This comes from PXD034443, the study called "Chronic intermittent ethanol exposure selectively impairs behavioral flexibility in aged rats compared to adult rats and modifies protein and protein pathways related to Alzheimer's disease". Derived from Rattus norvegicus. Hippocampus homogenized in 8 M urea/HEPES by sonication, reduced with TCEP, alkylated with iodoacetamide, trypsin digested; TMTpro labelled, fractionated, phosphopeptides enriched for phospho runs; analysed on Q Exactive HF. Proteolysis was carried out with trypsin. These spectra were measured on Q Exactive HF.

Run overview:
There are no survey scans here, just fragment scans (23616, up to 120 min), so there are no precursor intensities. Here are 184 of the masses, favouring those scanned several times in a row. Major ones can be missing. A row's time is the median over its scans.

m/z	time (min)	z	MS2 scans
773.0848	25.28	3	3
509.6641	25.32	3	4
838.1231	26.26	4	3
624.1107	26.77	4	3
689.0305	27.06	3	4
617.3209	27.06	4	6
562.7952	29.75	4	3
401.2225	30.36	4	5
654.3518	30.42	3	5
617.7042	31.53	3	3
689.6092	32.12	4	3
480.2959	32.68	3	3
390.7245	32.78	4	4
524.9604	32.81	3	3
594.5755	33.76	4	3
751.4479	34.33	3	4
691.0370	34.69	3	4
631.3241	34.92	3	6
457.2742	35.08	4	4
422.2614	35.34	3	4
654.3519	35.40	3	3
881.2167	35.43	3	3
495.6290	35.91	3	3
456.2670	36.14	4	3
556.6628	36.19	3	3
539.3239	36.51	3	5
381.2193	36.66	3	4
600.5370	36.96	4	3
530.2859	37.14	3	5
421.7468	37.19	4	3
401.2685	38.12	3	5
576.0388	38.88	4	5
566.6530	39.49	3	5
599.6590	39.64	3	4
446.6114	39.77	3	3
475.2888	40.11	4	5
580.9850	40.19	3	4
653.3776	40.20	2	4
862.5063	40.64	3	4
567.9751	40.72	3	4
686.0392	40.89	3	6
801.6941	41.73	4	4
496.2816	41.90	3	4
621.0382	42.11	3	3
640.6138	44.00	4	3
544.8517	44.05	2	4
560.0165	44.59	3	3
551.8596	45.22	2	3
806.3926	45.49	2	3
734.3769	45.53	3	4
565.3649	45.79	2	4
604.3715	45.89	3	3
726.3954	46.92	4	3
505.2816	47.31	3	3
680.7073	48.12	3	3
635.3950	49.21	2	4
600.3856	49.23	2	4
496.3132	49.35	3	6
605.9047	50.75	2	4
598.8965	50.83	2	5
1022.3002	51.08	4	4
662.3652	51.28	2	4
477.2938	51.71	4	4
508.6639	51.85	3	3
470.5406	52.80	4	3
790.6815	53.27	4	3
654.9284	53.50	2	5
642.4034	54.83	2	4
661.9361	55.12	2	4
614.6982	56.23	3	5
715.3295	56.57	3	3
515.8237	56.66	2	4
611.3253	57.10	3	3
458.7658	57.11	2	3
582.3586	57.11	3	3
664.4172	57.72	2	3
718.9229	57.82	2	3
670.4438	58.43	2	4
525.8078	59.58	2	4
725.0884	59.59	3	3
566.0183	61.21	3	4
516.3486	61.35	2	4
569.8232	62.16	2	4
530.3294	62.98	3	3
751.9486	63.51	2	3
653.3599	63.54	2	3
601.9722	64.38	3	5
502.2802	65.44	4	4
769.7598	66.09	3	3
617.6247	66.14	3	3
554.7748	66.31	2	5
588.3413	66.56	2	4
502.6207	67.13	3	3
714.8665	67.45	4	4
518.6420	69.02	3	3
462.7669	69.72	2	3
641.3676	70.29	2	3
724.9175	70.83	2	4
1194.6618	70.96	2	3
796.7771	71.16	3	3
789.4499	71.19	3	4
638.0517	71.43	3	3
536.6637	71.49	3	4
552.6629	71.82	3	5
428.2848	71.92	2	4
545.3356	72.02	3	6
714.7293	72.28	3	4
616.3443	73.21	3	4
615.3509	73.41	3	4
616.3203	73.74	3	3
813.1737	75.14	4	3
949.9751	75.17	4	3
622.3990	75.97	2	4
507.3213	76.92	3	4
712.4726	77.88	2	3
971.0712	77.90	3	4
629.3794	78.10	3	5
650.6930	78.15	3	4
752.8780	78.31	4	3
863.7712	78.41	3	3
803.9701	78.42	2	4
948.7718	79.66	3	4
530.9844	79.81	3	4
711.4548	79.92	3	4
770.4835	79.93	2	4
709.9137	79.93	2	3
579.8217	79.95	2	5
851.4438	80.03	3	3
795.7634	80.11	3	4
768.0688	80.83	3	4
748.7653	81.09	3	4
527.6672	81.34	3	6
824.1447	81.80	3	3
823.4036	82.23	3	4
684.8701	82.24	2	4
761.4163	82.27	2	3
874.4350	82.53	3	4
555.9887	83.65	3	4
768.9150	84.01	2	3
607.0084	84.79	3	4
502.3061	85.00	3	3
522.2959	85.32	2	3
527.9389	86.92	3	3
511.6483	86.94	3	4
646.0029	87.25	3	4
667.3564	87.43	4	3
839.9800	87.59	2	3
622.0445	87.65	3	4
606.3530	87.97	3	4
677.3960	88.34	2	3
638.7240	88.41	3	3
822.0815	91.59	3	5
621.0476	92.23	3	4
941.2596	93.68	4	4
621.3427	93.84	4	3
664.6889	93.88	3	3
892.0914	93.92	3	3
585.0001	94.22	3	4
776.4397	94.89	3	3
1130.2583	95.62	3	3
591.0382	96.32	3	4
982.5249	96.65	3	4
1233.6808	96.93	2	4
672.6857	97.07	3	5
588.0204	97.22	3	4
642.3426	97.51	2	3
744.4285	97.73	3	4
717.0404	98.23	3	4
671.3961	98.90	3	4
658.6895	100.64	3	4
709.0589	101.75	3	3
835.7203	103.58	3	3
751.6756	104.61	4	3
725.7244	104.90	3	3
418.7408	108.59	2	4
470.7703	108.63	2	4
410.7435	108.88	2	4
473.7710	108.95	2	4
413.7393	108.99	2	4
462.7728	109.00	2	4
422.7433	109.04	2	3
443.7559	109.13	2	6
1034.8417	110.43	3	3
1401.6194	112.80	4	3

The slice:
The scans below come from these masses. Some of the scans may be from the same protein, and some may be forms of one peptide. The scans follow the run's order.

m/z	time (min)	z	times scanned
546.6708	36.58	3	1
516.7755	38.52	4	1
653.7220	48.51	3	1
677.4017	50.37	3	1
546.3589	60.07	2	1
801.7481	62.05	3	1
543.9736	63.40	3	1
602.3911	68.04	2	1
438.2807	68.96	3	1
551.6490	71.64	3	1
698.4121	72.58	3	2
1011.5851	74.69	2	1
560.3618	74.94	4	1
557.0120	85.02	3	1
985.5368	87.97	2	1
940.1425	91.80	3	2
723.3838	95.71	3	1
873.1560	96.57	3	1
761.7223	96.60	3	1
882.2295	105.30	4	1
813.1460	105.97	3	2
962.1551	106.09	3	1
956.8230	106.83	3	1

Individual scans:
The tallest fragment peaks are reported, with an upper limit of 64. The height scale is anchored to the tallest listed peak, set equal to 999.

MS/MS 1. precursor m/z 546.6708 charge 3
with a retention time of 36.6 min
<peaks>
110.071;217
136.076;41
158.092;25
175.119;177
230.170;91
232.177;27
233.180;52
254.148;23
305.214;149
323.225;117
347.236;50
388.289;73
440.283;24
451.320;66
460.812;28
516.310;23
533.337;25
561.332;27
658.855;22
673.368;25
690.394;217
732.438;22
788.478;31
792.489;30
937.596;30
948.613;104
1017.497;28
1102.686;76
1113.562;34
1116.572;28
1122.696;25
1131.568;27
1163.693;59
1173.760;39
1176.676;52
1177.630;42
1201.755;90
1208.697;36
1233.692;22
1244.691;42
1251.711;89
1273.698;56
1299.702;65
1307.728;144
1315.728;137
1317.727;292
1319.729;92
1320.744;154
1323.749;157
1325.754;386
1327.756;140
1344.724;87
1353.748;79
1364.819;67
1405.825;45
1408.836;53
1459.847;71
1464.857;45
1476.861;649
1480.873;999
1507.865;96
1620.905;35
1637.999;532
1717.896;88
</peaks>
Top hit: [TMTpro]-PNK[TMTpro]PGVYVR [90%]
From: Plasminogen (Plg, Q01177)
What each peak is:
- 1638.00: parent
- 690.39: y6
- 175.12: y1
- 305.21: cleaved tag
- 948.61: b3
- 1201.76: b6
- 1102.69: b5
- 1364.82: b7
- 136.08: imm Y
- 1173.76: a6
- 1122.70: y7
- 673.37: y6-NH3
- 158.09: y1-NH3
- 516.31: b2

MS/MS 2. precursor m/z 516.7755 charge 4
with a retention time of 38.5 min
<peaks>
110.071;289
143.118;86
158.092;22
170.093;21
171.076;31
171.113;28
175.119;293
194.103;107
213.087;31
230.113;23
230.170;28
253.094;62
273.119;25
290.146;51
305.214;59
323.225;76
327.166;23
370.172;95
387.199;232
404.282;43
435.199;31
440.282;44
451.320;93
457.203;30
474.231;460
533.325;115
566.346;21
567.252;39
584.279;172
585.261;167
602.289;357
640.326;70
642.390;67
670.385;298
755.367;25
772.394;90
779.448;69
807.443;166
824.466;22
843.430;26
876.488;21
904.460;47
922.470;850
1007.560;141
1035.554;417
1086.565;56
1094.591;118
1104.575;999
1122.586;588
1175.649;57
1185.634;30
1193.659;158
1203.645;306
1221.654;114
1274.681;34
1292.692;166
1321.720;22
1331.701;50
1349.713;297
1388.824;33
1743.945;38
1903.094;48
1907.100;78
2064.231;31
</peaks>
Top hit: [TMTpro]-VEHHDLSVAGLQSPDR [99%]
From: Rho guanine nucleotide exchange factor 12 (Arhgef12, Q5BMA6)
What each peak is:
- 1104.58: b7-H2O
- 922.47: b5
- 1122.59: b7
- 474.23: y4
- 1035.55: b6
- 602.29: y5
- 1203.65: b8-H2O
- 670.39: b3
- 1349.71: b10
- 175.12: y1
- 110.07: imm H
- 387.20: y3
- 584.28: y5-H2O
- 585.26: y5-NH3
- 807.44: b4
- 1292.69: b9
- 1193.66: a8
- 1007.56: a6
- 1094.59: a7
- 533.33: b2
- 1221.65: b8
- 194.10: y3++
- 370.17: y3-NH3
- 772.39: y7
- 143.12: internal VA-CO
- 779.45: a4
- 642.39: a3
- 253.09: internal HD
- 305.21: cleaved tag
- 290.15: y2
- 1331.70: b10-H2O
- 904.46: b5-H2O
- 404.28: b1
- 1274.68: b9-H2O
- 213.09: internal PD
- 457.20: y4-NH3
- 171.11: internal VA
- 843.43: y8
- 273.12: y2-NH3
- 755.37: y7-NH3
- 1321.72: a10
- 158.09: y1-NH3

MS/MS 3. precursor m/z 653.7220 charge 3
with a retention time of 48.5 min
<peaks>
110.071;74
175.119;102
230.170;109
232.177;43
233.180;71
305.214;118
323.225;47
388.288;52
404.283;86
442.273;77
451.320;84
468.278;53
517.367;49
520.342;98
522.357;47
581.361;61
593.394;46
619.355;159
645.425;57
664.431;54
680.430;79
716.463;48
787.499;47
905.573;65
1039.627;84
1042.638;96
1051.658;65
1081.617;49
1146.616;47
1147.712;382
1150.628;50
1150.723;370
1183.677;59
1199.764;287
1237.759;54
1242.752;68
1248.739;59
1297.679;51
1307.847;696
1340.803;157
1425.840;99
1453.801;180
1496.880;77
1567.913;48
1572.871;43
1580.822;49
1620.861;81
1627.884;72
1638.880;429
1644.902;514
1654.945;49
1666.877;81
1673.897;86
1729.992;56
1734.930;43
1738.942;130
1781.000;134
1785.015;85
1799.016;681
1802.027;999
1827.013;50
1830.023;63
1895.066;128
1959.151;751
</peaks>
Top hit: [TMTpro]-SAASTSVK[TMTpro]PIFSR [90%]
From: NADH dehydrogenase [ubiquinone] 1 alpha subcomplex subunit 6 (Ndufa6, D4A3V2)
What each peak is:
- 1959.15: parent
- 1150.72: y7
- 619.36: y5
- 1340.80: b8
- 305.21: cleaved tag
- 175.12: y1
- 1425.84: y10
- 1496.88: y11
- 1051.66: y6
- 1237.76: y8
- 1567.91: y12

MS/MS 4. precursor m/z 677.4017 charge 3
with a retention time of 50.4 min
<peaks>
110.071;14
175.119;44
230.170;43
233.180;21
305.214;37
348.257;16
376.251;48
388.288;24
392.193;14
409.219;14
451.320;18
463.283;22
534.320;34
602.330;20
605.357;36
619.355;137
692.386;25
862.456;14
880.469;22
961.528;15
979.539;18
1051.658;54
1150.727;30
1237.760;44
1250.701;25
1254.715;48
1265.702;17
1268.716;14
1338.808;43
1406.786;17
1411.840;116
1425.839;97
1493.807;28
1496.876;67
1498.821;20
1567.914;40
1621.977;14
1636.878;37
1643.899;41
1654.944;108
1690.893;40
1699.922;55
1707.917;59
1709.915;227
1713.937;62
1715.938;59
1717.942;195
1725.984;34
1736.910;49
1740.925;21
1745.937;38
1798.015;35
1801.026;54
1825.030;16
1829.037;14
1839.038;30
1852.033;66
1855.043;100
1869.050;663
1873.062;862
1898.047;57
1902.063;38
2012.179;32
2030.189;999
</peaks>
Relative to scan 3, the neutral mass is about 71.04 Da heavier. Recurring here: scan 3's y1, y5, y6, y7, y8, y10, y11 and y12. Moved by the same mass: scan 3's b8 to 1411.84 (b9 here).
Top hit: [TMTpro]-ASAASTSVK[TMTpro]PIFSR [99%]
From: NADH dehydrogenase [ubiquinone] 1 alpha subcomplex subunit 6 (Ndufa6, D4A3V2)
What each peak is:
- 2030.19: parent
- 619.36: y5
- 1411.84: b9
- 1654.94: y13
- 1425.84: y10
- 1496.88: y11
- 1051.66: y6
- 376.25: b1
- 175.12: y1
- 1237.76: y8
- 1338.81: y9
- 1567.91: y12
- 305.21: cleaved tag
- 605.36: b4
- 534.32: b3
- 1839.04: b13-NH3
- 1150.73: y7
- 692.39: b5
- 463.28: b2
- 880.47: b7
- 602.33: y5-NH3
- 979.54: b8
- 348.26: a1
- 961.53: b8-H2O
- 1621.98: b11
- 392.19: y3-NH3
- 409.22: y3
- 862.46: b7-H2O

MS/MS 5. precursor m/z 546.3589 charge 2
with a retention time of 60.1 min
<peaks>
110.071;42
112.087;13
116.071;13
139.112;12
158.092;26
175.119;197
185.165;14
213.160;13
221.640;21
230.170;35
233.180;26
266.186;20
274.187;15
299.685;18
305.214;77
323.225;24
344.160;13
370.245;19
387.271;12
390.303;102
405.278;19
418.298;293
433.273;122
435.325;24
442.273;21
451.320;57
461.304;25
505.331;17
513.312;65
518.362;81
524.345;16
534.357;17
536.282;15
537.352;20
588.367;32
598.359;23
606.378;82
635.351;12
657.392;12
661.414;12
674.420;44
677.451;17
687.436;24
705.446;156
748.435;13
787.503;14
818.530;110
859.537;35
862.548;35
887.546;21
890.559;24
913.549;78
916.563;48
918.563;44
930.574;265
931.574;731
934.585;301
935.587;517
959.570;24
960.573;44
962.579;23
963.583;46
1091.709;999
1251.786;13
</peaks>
Top hit: [TMTpro]-LSTVLVR [99%]
From: Rho guanine nucleotide exchange factor 12 (Arhgef12, Q5BMA6)
What each peak is:
- 1091.71: parent
- 418.30: b1
- 175.12: y1
- 705.45: b4
- 818.53: b5
- 390.30: a1
- 606.38: b3
- 305.21: cleaved tag
- 674.42: y6
- 588.37: b3-H2O
- 158.09: y1-NH3
- 687.44: b4-H2O
- 537.35: parent-H2O++
- 370.25: y3-NH3
- 505.33: b2
- 677.45: a4
- 274.19: y2
- 112.09: imm R-NH3
- 387.27: y3
- 657.39: y6-NH3

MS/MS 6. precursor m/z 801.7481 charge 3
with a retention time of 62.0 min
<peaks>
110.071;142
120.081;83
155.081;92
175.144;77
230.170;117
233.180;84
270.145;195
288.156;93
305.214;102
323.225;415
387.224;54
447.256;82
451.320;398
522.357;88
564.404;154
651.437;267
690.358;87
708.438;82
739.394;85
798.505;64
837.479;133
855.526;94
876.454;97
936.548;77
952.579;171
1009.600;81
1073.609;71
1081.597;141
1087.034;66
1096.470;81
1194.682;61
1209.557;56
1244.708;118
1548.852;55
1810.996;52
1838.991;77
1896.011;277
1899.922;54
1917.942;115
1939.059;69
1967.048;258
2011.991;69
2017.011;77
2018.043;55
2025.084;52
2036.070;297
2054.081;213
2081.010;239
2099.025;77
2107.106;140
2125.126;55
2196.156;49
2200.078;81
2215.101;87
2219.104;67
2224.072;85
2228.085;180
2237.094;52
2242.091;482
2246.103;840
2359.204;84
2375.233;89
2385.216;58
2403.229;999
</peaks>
Top hit: TSVVVGTWNQEEHVEWAK[TMTpro] [99%]
From: Endoplasmic reticulum lectin (Erlec1, A6JQD3)
What each peak is:
- 2403.23: parent
- 451.32: y1
- 270.15: b3-H2O
- 110.07: imm H
- 837.48: y4
- 1917.94: y13
- 305.21: cleaved tag
- 288.16: b3
- 522.36: y2
- 708.44: y3
- 2017.01: y14
- 936.55: y5
- 1073.61: y6
- 387.22: b4
- 1899.92: y13-H2O

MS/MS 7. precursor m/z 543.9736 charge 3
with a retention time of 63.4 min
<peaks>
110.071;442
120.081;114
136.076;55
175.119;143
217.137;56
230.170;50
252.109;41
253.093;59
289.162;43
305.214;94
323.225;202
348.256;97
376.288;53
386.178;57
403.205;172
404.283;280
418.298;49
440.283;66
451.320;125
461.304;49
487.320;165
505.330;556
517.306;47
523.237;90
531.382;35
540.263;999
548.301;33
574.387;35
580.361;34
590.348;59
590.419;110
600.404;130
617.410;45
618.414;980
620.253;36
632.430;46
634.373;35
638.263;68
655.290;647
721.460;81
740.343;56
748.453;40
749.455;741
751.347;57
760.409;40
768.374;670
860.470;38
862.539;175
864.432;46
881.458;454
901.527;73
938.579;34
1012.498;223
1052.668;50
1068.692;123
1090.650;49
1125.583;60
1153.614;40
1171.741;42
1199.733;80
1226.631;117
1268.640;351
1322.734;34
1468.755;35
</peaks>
Top hit: [TMTpro]-VTLMLLDHNNR [99%]
From: TNF receptor-associated factor (Traf2, B5DFH7)
What each peak is:
- 540.26: y4
- 618.41: b3
- 749.46: b4
- 768.37: y6
- 655.29: y5
- 505.33: b2
- 881.46: y7
- 110.07: imm H
- 404.28: b1
- 1012.50: y8
- 862.54: b5
- 403.21: y3
- 487.32: b2-H2O
- 175.12: y1
- 600.40: b3-H2O
- 1226.63: y10
- 590.42: a3
- 305.21: cleaved tag
- 523.24: y4-NH3
- 721.46: a4
- 638.26: y5-NH3
- 1125.58: y9
- 253.09: internal DH
- 386.18: y3-NH3
- 751.35: y6-NH3
- 376.29: a1
- 1090.65: b7
- 864.43: y7-NH3
- 289.16: y2
- 252.11: internal HN

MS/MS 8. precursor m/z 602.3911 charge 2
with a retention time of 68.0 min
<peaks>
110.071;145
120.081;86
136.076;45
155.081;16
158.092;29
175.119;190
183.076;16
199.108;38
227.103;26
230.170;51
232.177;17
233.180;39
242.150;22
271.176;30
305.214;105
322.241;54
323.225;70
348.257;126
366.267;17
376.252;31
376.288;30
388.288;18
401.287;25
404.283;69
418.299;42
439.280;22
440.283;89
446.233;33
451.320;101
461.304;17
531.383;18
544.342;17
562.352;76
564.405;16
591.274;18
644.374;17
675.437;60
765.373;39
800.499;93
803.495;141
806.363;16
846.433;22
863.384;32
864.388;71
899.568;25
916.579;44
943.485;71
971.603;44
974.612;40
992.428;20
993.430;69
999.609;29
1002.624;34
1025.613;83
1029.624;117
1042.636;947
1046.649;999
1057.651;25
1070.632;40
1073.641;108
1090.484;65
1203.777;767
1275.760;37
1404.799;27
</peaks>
Top hit: [TMTpro]-VGTLQILR [90%]
From: Maestro heat-like repeat family member 1 (Mroh1, A0A0G2JV05)
What each peak is:
- 1203.78: parent
- 175.12: y1
- 803.50: b5
- 305.21: cleaved tag
- 800.50: y7
- 562.35: b3
- 404.28: b1
- 675.44: b4
- 916.58: b6
- 271.18: y2-NH3
- 376.29: a1
- 158.09: y1-NH3
- 401.29: y3
- 461.30: b2
- 544.34: b3-H2O

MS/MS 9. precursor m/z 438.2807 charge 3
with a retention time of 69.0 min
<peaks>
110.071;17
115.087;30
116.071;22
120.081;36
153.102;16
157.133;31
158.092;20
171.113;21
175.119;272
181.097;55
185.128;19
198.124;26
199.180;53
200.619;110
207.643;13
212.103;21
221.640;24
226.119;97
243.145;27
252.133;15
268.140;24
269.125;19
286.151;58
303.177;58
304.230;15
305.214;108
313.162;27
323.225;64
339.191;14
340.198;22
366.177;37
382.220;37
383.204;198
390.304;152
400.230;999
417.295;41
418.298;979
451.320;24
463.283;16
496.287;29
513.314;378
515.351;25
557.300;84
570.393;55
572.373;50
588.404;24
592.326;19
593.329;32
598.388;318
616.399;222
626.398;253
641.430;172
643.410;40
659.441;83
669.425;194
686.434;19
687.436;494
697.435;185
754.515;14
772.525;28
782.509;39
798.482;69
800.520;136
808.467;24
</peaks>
Top hit: [TMTpro]-LPTAIIPQR [99%]
From: Leucyl-cystinyl aminopeptidase (Lnpep, P97629)
What each peak is:
- 400.23: y3
- 418.30: b1
- 687.44: b4
- 513.31: y4
- 598.39: b3-H2O
- 175.12: y1
- 626.40: y5
- 616.40: b3
- 383.20: y3-NH3
- 669.43: b4-H2O
- 697.44: y6
- 390.30: a1
- 800.52: b5
- 200.62: y3++
- 305.21: cleaved tag
- 226.12: internal PQ
- 659.44: a4
- 798.48: y7
- 286.15: y2-NH3
- 303.18: y2
- 782.51: b5-H2O
- 382.22: y3-H2O
- 157.13: internal AI-CO
- 496.29: y4-NH3
- 772.53: a5
- 198.12: internal PQ-CO
- 515.35: b2
- 588.40: a3
- 158.09: y1-NH3
- 185.13: internal AI

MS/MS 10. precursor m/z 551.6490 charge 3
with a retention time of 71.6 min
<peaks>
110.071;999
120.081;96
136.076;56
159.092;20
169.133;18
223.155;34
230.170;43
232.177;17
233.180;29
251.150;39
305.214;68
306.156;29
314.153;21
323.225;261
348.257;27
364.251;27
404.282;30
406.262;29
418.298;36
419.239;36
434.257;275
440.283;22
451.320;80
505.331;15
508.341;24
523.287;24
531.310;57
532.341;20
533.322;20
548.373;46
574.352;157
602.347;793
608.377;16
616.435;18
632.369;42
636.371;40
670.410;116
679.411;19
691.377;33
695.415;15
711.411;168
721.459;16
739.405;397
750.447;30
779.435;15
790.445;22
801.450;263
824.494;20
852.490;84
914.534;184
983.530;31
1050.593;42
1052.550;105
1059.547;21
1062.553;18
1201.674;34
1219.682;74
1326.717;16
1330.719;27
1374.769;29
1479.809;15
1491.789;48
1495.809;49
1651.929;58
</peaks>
Top hit: [TMTpro]-EPRNLEHK[TMTpro] plus a sodium ion in place of a proton (+21.982 Da), site not determined [60%]; [TMTpro]-EPRNLHEK[TMTpro] and a sodium ion in place of a proton (+21.982 Da), position not fixed by the fragments [30%]
The peaks leave doubt about the order of one residue pair.
From: Rho guanine nucleotide exchange factor 12 (Arhgef12, Q5BMA6), if the peptide is right
What each peak is (best match):
- 110.07: imm H
- 739.41: y3
- 434.26: b1
- 801.45: b4
- 914.53: b5
- 852.49: y4
- 451.32: y1
- 1219.68: y7
- 305.21: cleaved tag
- 531.31: b2
- 1201.67: y7-H2O
- 406.26: a1

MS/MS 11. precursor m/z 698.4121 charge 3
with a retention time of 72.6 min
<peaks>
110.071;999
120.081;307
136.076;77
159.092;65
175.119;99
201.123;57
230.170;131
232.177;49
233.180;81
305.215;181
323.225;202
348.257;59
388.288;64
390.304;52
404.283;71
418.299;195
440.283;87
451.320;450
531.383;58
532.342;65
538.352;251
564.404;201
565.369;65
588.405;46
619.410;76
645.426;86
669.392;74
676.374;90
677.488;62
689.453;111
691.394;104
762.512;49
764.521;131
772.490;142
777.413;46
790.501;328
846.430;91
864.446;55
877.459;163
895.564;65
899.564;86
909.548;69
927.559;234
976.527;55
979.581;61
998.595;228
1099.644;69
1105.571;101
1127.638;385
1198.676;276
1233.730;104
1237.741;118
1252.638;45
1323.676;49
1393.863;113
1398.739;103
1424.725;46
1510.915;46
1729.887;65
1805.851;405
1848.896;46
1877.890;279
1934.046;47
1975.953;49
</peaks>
Top hit: [TMTpro]-LLGTTHAEAMSILK[TMTpro] [99%]
From: Glutamate receptor-interacting protein 1 (Grip1, P97879)
What each peak is:
- 110.07: imm H
- 451.32: y1
- 1127.64: b8
- 790.50: b5
- 1198.68: b9
- 927.56: b6
- 998.60: b7
- 564.40: y2
- 418.30: b1
- 305.22: cleaved tag
- 772.49: b5-H2O
- 764.52: y4
- 689.45: b4
- 1398.74: b11-H2O
- 899.56: a6
- 1099.64: a8
- 909.55: b6-H2O
- 895.56: y5
- 677.49: y3
- 531.38: b2
- 201.12: internal SI
- 390.30: a1
- 588.41: b3

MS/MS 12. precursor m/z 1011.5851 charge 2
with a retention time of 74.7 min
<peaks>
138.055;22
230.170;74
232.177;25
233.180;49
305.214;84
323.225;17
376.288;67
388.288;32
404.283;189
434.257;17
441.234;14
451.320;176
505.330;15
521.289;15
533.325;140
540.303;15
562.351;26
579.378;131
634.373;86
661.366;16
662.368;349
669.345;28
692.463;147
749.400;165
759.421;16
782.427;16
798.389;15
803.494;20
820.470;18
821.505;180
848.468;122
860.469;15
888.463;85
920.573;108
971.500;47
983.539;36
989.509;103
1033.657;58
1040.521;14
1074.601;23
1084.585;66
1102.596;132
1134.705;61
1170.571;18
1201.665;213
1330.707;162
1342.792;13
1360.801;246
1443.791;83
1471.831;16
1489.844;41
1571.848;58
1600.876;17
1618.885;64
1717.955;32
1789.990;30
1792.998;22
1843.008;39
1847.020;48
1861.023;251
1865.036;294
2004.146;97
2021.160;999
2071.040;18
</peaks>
Top hit: [TMTpro]-VEEPETLVELQK[TMTpro] [99%]
From: ATP synthase mitochondrial F1 complex assembly factor 2 (Atpaf2, A0ABK0LH14)
What each peak is:
- 662.37: b3
- 1360.80: y9
- 1201.67: b8
- 404.28: b1
- 821.51: y4
- 451.32: y1
- 1330.71: b9
- 692.46: y3
- 533.33: b2
- 1102.60: b7
- 579.38: y2
- 920.57: y5
- 989.51: b6
- 634.37: a3
- 888.46: b5
- 305.21: cleaved tag
- 1443.79: b10
- 376.29: a1
- 1084.59: b7-H2O
- 1618.89: y11
- 1134.71: y7
- 1033.66: y6
- 1571.85: b11
- 971.50: b6-H2O
- 1489.84: y10
- 669.35: internal PETLVE
- 562.35: y2-NH3
- 1074.60: a7
- 803.49: y4-H2O
- 1600.88: y11-H2O
- 1471.83: y10-H2O
- 759.42: b4
- 860.47: a5
- 505.33: a2
- 540.30: internal PETLV
- 441.23: internal PETL
- 1342.79: y9-H2O

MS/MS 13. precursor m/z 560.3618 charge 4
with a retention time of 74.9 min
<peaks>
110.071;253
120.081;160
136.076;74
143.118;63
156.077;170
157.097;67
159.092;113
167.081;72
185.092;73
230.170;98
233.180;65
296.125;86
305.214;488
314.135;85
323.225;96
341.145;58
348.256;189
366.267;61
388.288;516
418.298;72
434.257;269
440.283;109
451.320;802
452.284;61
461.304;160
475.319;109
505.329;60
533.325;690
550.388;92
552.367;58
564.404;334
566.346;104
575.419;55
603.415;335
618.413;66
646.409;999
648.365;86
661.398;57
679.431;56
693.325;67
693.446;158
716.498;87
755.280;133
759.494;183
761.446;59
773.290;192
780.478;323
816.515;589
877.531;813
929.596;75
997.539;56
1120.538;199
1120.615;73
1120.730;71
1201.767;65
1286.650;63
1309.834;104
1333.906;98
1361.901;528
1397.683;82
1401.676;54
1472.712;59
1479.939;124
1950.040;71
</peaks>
Top hit: [TMTpro]-EVLLGLK[TMTpro]PSEIK[TMTpro] [99%]
From: Rho guanine nucleotide exchange factor 12 (Arhgef12, Q5BMA6)
What each peak is:
- 646.41: b3
- 877.53: y5
- 451.32: y1
- 533.33: b2
- 816.52: b5
- 1361.90: b7
- 305.21: cleaved tag
- 603.42: internal GLK[TMTpro]
- 564.40: y2
- 780.48: y4
- 434.26: b1
- 759.49: b4
- 693.45: y3
- 1479.94: y8
- 1309.83: y6
- 1333.91: a7
- 716.50: internal LGLK[TMTpro]
- 296.13: internal PSE-H2O
- 314.14: internal PSE
- 929.60: b6
- 185.09: internal PS
- 167.08: internal PS-H2O
- 157.10: internal PS-CO
- 618.41: a3
- 505.33: a2

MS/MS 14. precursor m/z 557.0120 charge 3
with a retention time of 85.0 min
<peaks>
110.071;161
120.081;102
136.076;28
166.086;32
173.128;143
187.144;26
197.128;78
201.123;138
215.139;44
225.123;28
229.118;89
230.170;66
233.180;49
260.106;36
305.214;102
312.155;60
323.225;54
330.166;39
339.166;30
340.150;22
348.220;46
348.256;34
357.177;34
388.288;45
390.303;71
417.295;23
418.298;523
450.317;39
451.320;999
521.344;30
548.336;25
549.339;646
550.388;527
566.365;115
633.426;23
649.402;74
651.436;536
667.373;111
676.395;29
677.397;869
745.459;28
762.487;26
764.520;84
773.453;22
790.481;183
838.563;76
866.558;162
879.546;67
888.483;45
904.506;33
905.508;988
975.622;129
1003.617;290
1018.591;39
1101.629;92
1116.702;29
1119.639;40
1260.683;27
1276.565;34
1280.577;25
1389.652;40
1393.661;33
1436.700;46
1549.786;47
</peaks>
Top hit: [TMTpro]-LMQLDITVK[TMTpro] [99%]
From: NADH dehydrogenase [ubiquinone] 1 alpha subcomplex subunit 6 (Ndufa6, D4A3V2)
What each peak is:
- 451.32: y1
- 905.51: b5
- 677.40: b3
- 549.34: b2
- 651.44: y3
- 550.39: y2
- 418.30: b1
- 790.48: b4
- 173.13: internal TV-CO
- 201.12: internal TV
- 305.21: cleaved tag
- 1101.63: b7-H2O
- 229.12: internal LD
- 764.52: y4
- 197.13: internal IT-H2O
- 649.40: a3
- 390.30: a1
- 879.55: y5
- 312.16: internal DIT-H2O
- 888.48: b5-NH3
- 215.14: internal IT
- 1119.64: b7
- 330.17: internal DIT
- 1018.59: b6
- 260.11: internal MQ
- 357.18: internal QLD
- 521.34: a2
- 187.14: internal IT-CO
- 762.49: a4
- 633.43: y3-H2O
- 773.45: b4-NH3

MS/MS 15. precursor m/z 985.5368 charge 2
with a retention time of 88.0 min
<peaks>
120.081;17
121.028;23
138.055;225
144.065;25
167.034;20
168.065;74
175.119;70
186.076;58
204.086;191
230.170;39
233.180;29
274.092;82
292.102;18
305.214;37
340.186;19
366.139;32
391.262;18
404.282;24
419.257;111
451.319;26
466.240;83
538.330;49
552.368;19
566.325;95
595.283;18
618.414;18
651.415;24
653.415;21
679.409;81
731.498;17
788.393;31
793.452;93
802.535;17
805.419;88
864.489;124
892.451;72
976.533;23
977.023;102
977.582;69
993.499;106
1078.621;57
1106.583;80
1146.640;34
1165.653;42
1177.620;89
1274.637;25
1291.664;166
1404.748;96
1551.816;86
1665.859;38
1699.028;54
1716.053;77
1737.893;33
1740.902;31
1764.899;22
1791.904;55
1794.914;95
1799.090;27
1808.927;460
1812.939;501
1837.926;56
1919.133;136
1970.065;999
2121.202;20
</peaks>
Top hit: [TMTpro]-NFLNALTSPIEYQR [99%]
From: Triple functional domain protein (Trio, F1M0Z1)
What each peak is:
- 1970.07: parent
- 1291.66: y11
- 864.49: b5
- 419.26: b1
- 993.50: y8
- 977.02: parent-NH3++
- 1404.75: y12
- 566.33: b2
- 793.45: b4
- 1177.62: y10
- 805.42: y6
- 1551.82: y13
- 466.24: y3
- 679.41: b3
- 1106.58: y9
- 892.45: y7
- 175.12: y1
- 977.58: b6
- 1078.62: b7
- 538.33: a2
- 1165.65: b8
- 305.21: cleaved tag
- 788.39: y6-NH3
- 1274.64: y11-NH3
- 651.42: a3
- 976.53: parent-H2O++
- 340.19: internal PIE
- 595.28: y4
- 391.26: a1
- 120.08: imm F

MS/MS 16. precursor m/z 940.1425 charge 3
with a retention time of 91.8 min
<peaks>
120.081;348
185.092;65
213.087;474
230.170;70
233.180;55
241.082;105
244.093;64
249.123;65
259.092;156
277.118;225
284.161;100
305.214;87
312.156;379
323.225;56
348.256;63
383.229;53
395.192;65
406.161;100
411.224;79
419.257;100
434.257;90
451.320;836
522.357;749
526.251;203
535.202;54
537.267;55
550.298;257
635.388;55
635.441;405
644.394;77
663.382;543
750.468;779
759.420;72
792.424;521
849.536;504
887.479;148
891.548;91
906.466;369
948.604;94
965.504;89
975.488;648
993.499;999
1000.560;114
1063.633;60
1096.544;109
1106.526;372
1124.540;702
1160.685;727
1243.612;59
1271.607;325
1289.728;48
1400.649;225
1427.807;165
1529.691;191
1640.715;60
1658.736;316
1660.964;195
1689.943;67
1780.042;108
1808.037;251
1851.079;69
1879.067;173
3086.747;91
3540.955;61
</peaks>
Top hit: [TMTpro]-NMIENSMFEEEPDVVDLAK[TMTpro] [99%]
From: Leucyl-cystinyl aminopeptidase (Lnpep, P97629)
What each peak is:
- 993.50: b6
- 451.32: y1
- 750.47: y4
- 522.36: y2
- 1160.69: y8
- 1124.54: b7
- 975.49: b6-H2O
- 663.38: b3
- 792.42: b4
- 849.54: y5
- 213.09: internal PD
- 635.44: y3
- 312.16: internal PDV
- 1106.53: b7-H2O
- 906.47: b5
- 120.08: imm F
- 1271.61: b8
- 1658.74: b11
- 550.30: b2
- 277.12: internal FE
- 1400.65: b9
- 526.25: internal PDVVD
- 1529.69: b10
- 259.09: internal EE
- 1096.54: a7
- 241.08: internal EE-H2O
- 406.16: internal FEE
- 419.26: b1
- 948.60: y6
- 965.50: a6
- 305.21: cleaved tag
- 411.22: internal PDVV
- 185.09: internal PD-CO
- 249.12: internal FE-CO
- 244.09: internal EN
- 1640.72: b11-H2O
- 1063.63: y7
- 1243.61: a8
- 635.39: a3
- 535.20: internal FEEE
- 1289.73: y9

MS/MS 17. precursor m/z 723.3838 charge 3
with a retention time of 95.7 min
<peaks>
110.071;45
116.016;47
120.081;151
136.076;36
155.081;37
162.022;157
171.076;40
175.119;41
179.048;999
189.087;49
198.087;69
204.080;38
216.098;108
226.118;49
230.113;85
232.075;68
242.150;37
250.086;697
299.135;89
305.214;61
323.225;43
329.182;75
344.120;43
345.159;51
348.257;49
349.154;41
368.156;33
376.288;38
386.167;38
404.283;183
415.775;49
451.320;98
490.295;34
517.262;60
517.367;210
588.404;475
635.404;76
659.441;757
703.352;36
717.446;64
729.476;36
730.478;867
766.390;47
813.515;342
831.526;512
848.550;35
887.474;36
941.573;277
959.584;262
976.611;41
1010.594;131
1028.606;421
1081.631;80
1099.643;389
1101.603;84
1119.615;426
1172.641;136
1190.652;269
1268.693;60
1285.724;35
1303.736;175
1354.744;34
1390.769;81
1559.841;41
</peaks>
Top hit: [TMTpro]-VIAAATQC[Carbamidomethyl]ALSTSQLVAC[Carbamidomethyl] [99%]
From: Talin 1 (Tln1, G3V852)
What each peak is:
- 179.05: y1
- 730.48: b5
- 659.44: b4
- 250.09: y2
- 831.53: b6
- 588.40: b3
- 1119.62: b8
- 813.52: b6-H2O
- 941.57: b7-H2O
- 1190.65: b9
- 959.58: b7
- 517.37: b2
- 404.28: b1
- 1303.74: b10
- 1172.64: b9-H2O
- 216.10: internal SQ
- 230.11: internal TQ
- 1101.60: b8-H2O
- 1390.77: b11
- 329.18: internal SQL
- 198.09: internal SQ-H2O
- 232.08: y2-H2O
- 305.21: cleaved tag
- 345.16: internal C[Carbamidomethyl]AL
- 189.09: internal ST
- 349.15: y3
- 171.08: internal ST-H2O
- 376.29: a1
- 242.15: internal QL
- 1285.72: b10-H2O

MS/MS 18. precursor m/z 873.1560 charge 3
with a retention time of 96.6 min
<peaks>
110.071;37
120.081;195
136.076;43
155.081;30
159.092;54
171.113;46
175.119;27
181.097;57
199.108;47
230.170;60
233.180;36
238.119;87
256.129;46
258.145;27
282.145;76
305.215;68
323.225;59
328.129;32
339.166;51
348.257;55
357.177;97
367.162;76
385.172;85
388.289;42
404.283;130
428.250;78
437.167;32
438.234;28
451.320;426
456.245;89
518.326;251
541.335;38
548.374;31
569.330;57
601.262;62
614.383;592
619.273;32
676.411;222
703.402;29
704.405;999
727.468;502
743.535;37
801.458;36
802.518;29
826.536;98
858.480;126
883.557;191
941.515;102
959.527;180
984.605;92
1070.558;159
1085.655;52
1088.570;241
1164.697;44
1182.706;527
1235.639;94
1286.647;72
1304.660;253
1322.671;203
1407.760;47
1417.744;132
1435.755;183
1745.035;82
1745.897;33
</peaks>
Top hit: [TMTpro]-VNWPGTEFSLPTTGVLYK[TMTpro] [99%]
From: Endoplasmic reticulum lectin (Erlec1, A6JQD3)
What each peak is:
- 704.41: b3
- 614.38: y2
- 1182.71: y8
- 727.47: y3
- 451.32: y1
- 1304.66: b9-H2O
- 518.33: b2
- 1088.57: b7
- 676.41: a3
- 1322.67: b9
- 120.08: imm F
- 883.56: y5
- 1435.76: b10
- 959.53: b6
- 1070.56: b7-H2O
- 1417.74: b10-H2O
- 404.28: b1
- 858.48: b5
- 941.52: b6-H2O
- 826.54: y4
- 357.18: internal PTTG
- 1235.64: b8
- 984.61: y6
- 456.25: internal PTTGV
- 238.12: internal PGT-H2O
- 385.17: internal PGTE
- 305.22: cleaved tag
- 569.33: internal PTTGVL
- 181.10: internal PT-H2O
- 159.09: imm W
- 1085.66: y7
- 199.11: internal PT
- 1407.76: a10
- 256.13: internal PGT
- 171.11: internal PT-CO
- 1164.70: y8-H2O
- 136.08: imm Y
- 801.46: b4
- 619.27: internal PGTEFS
- 155.08: internal PG
- 258.15: internal TGV

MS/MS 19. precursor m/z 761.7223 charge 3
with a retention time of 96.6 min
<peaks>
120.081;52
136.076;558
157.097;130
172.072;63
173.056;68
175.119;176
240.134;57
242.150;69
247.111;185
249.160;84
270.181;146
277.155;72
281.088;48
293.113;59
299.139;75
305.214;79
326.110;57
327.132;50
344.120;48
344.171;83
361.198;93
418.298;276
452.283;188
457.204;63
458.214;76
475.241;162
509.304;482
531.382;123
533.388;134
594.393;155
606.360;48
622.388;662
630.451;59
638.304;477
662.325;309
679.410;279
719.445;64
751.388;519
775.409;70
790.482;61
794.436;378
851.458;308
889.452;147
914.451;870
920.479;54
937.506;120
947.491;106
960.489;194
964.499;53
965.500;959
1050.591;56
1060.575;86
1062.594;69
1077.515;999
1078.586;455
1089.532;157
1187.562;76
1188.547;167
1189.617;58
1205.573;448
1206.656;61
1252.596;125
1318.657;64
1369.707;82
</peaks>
Top hit: [TMTpro]-FGIGDGNLQYYLYNWR [99%]
From: a variant or close relative of Glycylpeptide N-tetradecanoyltransferase 1 (Nmt1, Q8K1Q0)
What each peak is:
- 1077.52: y7
- 965.50: b7
- 914.45: y6
- 622.39: b3
- 136.08: imm Y
- 751.39: y5
- 509.30: b2
- 638.30: y4
- 1078.59: b8
- 1205.57: y8
- 794.44: b5
- 851.46: b6
- 679.41: b4
- 452.28: b1
- 175.12: y1
- 1188.55: y8-NH3
- 475.24: y3
- 594.39: a3
- 937.51: a7
- 947.49: b7-H2O
- 361.20: y2
- 1060.58: b8-H2O
- 249.16: internal YL-CO
- 344.17: y2-NH3
- 1369.71: b10
- 305.21: cleaved tag
- 458.21: y3-NH3
- 299.14: internal YY-CO
- 277.16: internal YL
- 242.15: internal LQ
- 173.06: internal GD
- 1318.66: y9
- 172.07: internal GN
- 1189.62: b9-NH3
- 1050.59: a8
- 120.08: imm F
- 327.13: internal YY
- 344.12: internal GDGN

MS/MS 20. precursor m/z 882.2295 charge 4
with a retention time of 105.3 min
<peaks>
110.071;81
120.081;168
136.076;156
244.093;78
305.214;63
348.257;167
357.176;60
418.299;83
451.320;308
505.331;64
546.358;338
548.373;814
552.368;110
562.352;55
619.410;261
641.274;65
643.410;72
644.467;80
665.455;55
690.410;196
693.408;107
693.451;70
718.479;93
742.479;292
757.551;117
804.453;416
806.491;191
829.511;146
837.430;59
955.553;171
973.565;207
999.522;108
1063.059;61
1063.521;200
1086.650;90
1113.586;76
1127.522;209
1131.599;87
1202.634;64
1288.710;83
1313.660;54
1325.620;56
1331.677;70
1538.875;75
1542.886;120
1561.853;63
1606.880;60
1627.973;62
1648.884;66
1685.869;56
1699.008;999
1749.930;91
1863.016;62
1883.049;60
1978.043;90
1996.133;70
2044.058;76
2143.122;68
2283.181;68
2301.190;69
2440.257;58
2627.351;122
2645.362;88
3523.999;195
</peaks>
Top hit: none found

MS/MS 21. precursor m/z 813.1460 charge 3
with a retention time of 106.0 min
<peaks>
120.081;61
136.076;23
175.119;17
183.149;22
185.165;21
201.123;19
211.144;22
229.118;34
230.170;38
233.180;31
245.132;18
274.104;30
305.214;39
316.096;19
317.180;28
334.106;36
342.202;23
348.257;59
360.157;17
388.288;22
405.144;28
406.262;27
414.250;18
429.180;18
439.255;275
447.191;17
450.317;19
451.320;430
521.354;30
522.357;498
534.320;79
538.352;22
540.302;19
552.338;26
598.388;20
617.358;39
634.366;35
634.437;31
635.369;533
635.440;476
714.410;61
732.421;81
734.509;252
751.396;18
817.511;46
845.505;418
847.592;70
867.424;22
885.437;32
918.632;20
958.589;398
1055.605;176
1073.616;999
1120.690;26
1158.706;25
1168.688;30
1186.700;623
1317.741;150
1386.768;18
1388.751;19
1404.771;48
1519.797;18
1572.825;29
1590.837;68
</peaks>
Top hit: [TMTpro]-TQTPLLDLMSDALVLAK[TMTpro] [99%]
From: Glycylpeptide N-tetradecanoyltransferase 1 (Nmt1, Q8K1Q0)
What each peak is:
- 1073.62: b7
- 1186.70: b8
- 635.37: b3
- 522.36: y2
- 635.44: y3
- 451.32: y1
- 845.51: b5
- 958.59: b6
- 439.26: internal PLLD
- 734.51: y4
- 1055.61: b7-H2O
- 1317.74: b9
- 732.42: b4
- 534.32: b2
- 847.59: y5
- 1590.84: b12
- 714.41: b4-H2O
- 1404.77: b10
- 817.51: a5
- 617.36: b3-H2O
- 305.21: cleaved tag
- 334.11: internal MSD
- 229.12: internal LD
- 1168.69: b8-H2O
- 274.10: internal SDA
- 1572.83: b12-H2O
- 405.14: internal MSDA
- 406.26: b1
- 552.34: y8-NH3++
- 1120.69: y8
- 1158.71: a8
- 342.20: internal LLD
- 211.14: internal PL
- 183.15: internal PL-CO
- 918.63: y6
- 201.12: internal LD-CO
- 316.10: internal MSD-H2O
- 245.13: internal LM
- 1519.80: b11
- 1386.77: b10-H2O
- 360.16: internal DLM
- 447.19: internal DLMS

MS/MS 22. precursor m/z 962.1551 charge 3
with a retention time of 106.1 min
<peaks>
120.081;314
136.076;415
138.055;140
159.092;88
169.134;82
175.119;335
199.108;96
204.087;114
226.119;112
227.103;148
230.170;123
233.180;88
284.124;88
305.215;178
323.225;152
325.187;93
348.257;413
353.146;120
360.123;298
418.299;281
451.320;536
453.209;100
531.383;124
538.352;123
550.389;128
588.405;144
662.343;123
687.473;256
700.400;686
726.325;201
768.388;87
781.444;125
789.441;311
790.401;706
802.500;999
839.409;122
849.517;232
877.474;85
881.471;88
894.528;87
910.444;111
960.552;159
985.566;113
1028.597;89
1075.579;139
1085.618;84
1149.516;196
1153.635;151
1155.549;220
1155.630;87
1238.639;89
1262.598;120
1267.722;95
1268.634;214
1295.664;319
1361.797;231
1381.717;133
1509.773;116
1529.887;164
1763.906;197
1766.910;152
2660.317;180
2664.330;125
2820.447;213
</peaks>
Top hit: [TMTpro]-QNDQPM[Oxidation]DILQIINC[Carbamidomethyl]LTTIYDR [99%]
From: Dystrophin (Dmd, P11530)
What each peak is:
- 790.40: b4
- 136.08: imm Y
- 175.12: y1
- 360.12: internal PM[Oxidation]D
- 1155.55: y9
- 1268.63: y10
- 1149.52: b7
- 305.22: cleaved tag
- 1381.72: y11
- 662.34: b3
- 1262.60: b8
- 1509.77: y12
- 453.21: y3
- 881.47: y7
- 768.39: y6

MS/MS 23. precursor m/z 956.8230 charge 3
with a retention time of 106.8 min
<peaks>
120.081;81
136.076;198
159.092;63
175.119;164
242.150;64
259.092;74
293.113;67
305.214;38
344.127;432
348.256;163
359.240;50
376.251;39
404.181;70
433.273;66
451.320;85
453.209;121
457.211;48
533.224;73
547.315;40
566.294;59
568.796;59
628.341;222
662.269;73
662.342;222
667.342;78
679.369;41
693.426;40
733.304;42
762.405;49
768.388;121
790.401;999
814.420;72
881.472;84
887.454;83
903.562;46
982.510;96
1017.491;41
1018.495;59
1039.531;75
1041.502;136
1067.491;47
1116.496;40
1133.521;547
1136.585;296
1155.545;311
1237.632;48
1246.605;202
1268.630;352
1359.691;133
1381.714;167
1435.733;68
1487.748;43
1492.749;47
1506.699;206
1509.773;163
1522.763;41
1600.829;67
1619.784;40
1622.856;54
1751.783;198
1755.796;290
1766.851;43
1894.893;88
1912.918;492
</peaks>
Against scan 22, the neutral mass is about 16.00 Da lighter. Shared peaks include that scan's y1, y3, y6, y7, y9, y10, y11 and y12. Shifted by that mass: that scan's b7 to 1133.52, b8 to 1246.61.
Top hit: [TMTpro]-QNDQPMDILQIINC[Carbamidomethyl]LTTIYDR [99%]
From: Dystrophin (Dmd, P11530)
What each peak is:
- 790.40: b4
- 1133.52: b7
- 344.13: internal PMD
- 1268.63: y10
- 1155.55: y9
- 662.34: b3
- 1246.61: b8
- 136.08: imm Y
- 1381.71: y11
- 175.12: y1
- 1509.77: y12
- 1041.50: y8
- 1359.69: b9
- 453.21: y3
- 768.39: y6
- 982.51: y16-H2O++
- 881.47: y7
- 887.45: b5
- 667.34: y5
- 1600.83: b11
- 433.27: b1
- 242.15: internal LQ
- 566.29: y4
- 1018.50: b6
- 1622.86: y13
- 762.41: a4
- 457.21: internal PMDI
- 1492.75: y12-NH3
- 1487.75: b10
- 547.32: b2
- 1116.50: b7-NH3
- 305.21: cleaved tag

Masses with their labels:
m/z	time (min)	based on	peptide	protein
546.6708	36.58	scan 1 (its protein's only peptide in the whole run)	[TMTpro]-PNK[TMTpro]PGVYVR	Plg (rests on one peptide)
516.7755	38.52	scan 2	[TMTpro]-VEHHDLSVAGLQSPDR	Arhgef12
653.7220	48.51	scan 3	[TMTpro]-SAASTSVK[TMTpro]PIFSR	Ndufa6
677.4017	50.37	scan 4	[TMTpro]-ASAASTSVK[TMTpro]PIFSR	Ndufa6
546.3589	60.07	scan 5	[TMTpro]-LSTVLVR	Arhgef12
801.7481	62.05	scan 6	TSVVVGTWNQEEHVEWAK[TMTpro]	Erlec1
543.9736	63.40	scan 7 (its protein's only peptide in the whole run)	[TMTpro]-VTLMLLDHNNR	Traf2 (rests on one peptide)
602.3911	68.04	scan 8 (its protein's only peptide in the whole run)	[TMTpro]-VGTLQILR	Mroh1 (rests on one peptide)
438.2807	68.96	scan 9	[TMTpro]-LPTAIIPQR	Lnpep
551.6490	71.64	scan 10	[TMTpro]-EPRNLEHK[TMTpro] and a sodium ion in place of a proton (+21.982 Da), position not fixed by the fragments (uncertain)	Arhgef12, if the peptide is right
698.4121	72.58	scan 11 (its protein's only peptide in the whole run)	[TMTpro]-LLGTTHAEAMSILK[TMTpro]	Grip1 (rests on one peptide)
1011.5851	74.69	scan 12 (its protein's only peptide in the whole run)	[TMTpro]-VEEPETLVELQK[TMTpro]	Atpaf2 (rests on one peptide)
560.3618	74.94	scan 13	[TMTpro]-EVLLGLK[TMTpro]PSEIK[TMTpro]	Arhgef12
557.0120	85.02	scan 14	[TMTpro]-LMQLDITVK[TMTpro]	Ndufa6
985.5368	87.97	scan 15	[TMTpro]-NFLNALTSPIEYQR	Trio
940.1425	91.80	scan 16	[TMTpro]-NMIENSMFEEEPDVVDLAK[TMTpro]	Lnpep
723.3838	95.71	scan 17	[TMTpro]-VIAAATQC[Carbamidomethyl]ALSTSQLVAC[Carbamidomethyl]	Tln1
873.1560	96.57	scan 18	[TMTpro]-VNWPGTEFSLPTTGVLYK[TMTpro]	Erlec1
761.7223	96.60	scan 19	[TMTpro]-FGIGDGNLQYYLYNWR	a variant or close relative of Nmt1
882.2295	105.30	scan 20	not assigned	-
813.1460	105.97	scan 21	[TMTpro]-TQTPLLDLMSDALVLAK[TMTpro]	Nmt1
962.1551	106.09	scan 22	[TMTpro]-QNDQPM[Oxidation]DILQIINC[Carbamidomethyl]LTTIYDR	Dmd
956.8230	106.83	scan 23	[TMTpro]-QNDQPMDILQIINC[Carbamidomethyl]LTTIYDR	Dmd

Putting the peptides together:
- Scans 2, 5 and 13: 3 peptides of Rho guanine nucleotide exchange factor 12 (Arhgef12, Q5BMA6). These scans cover residues 776-787, 1082-1088 and 1164-1179 of its 1546 residues. Scan 10 may belong here too.
- Scans 3, 4 and 14: 3 peptides of NADH dehydrogenase [ubiquinone] 1 alpha subcomplex subunit 6 (Ndufa6, D4A3V2). These scans cover residues 12-25 and 51-59 of its 130 residues.
- Scans 6 and 18: 2 peptides of Endoplasmic reticulum lectin (Erlec1, A6JQD3). These scans cover residues 45-62 and 373-390 of its 482 residues.
- Scans 9 and 16: 2 peptides of Leucyl-cystinyl aminopeptidase (Lnpep, P97629). These scans cover residues 14-32 and 168-176 of its 1025 residues.
- Scans 19 and 21: 2 peptides of Glycylpeptide N-tetradecanoyltransferase 1 (Nmt1, Q8K1Q0) or of its close relatives.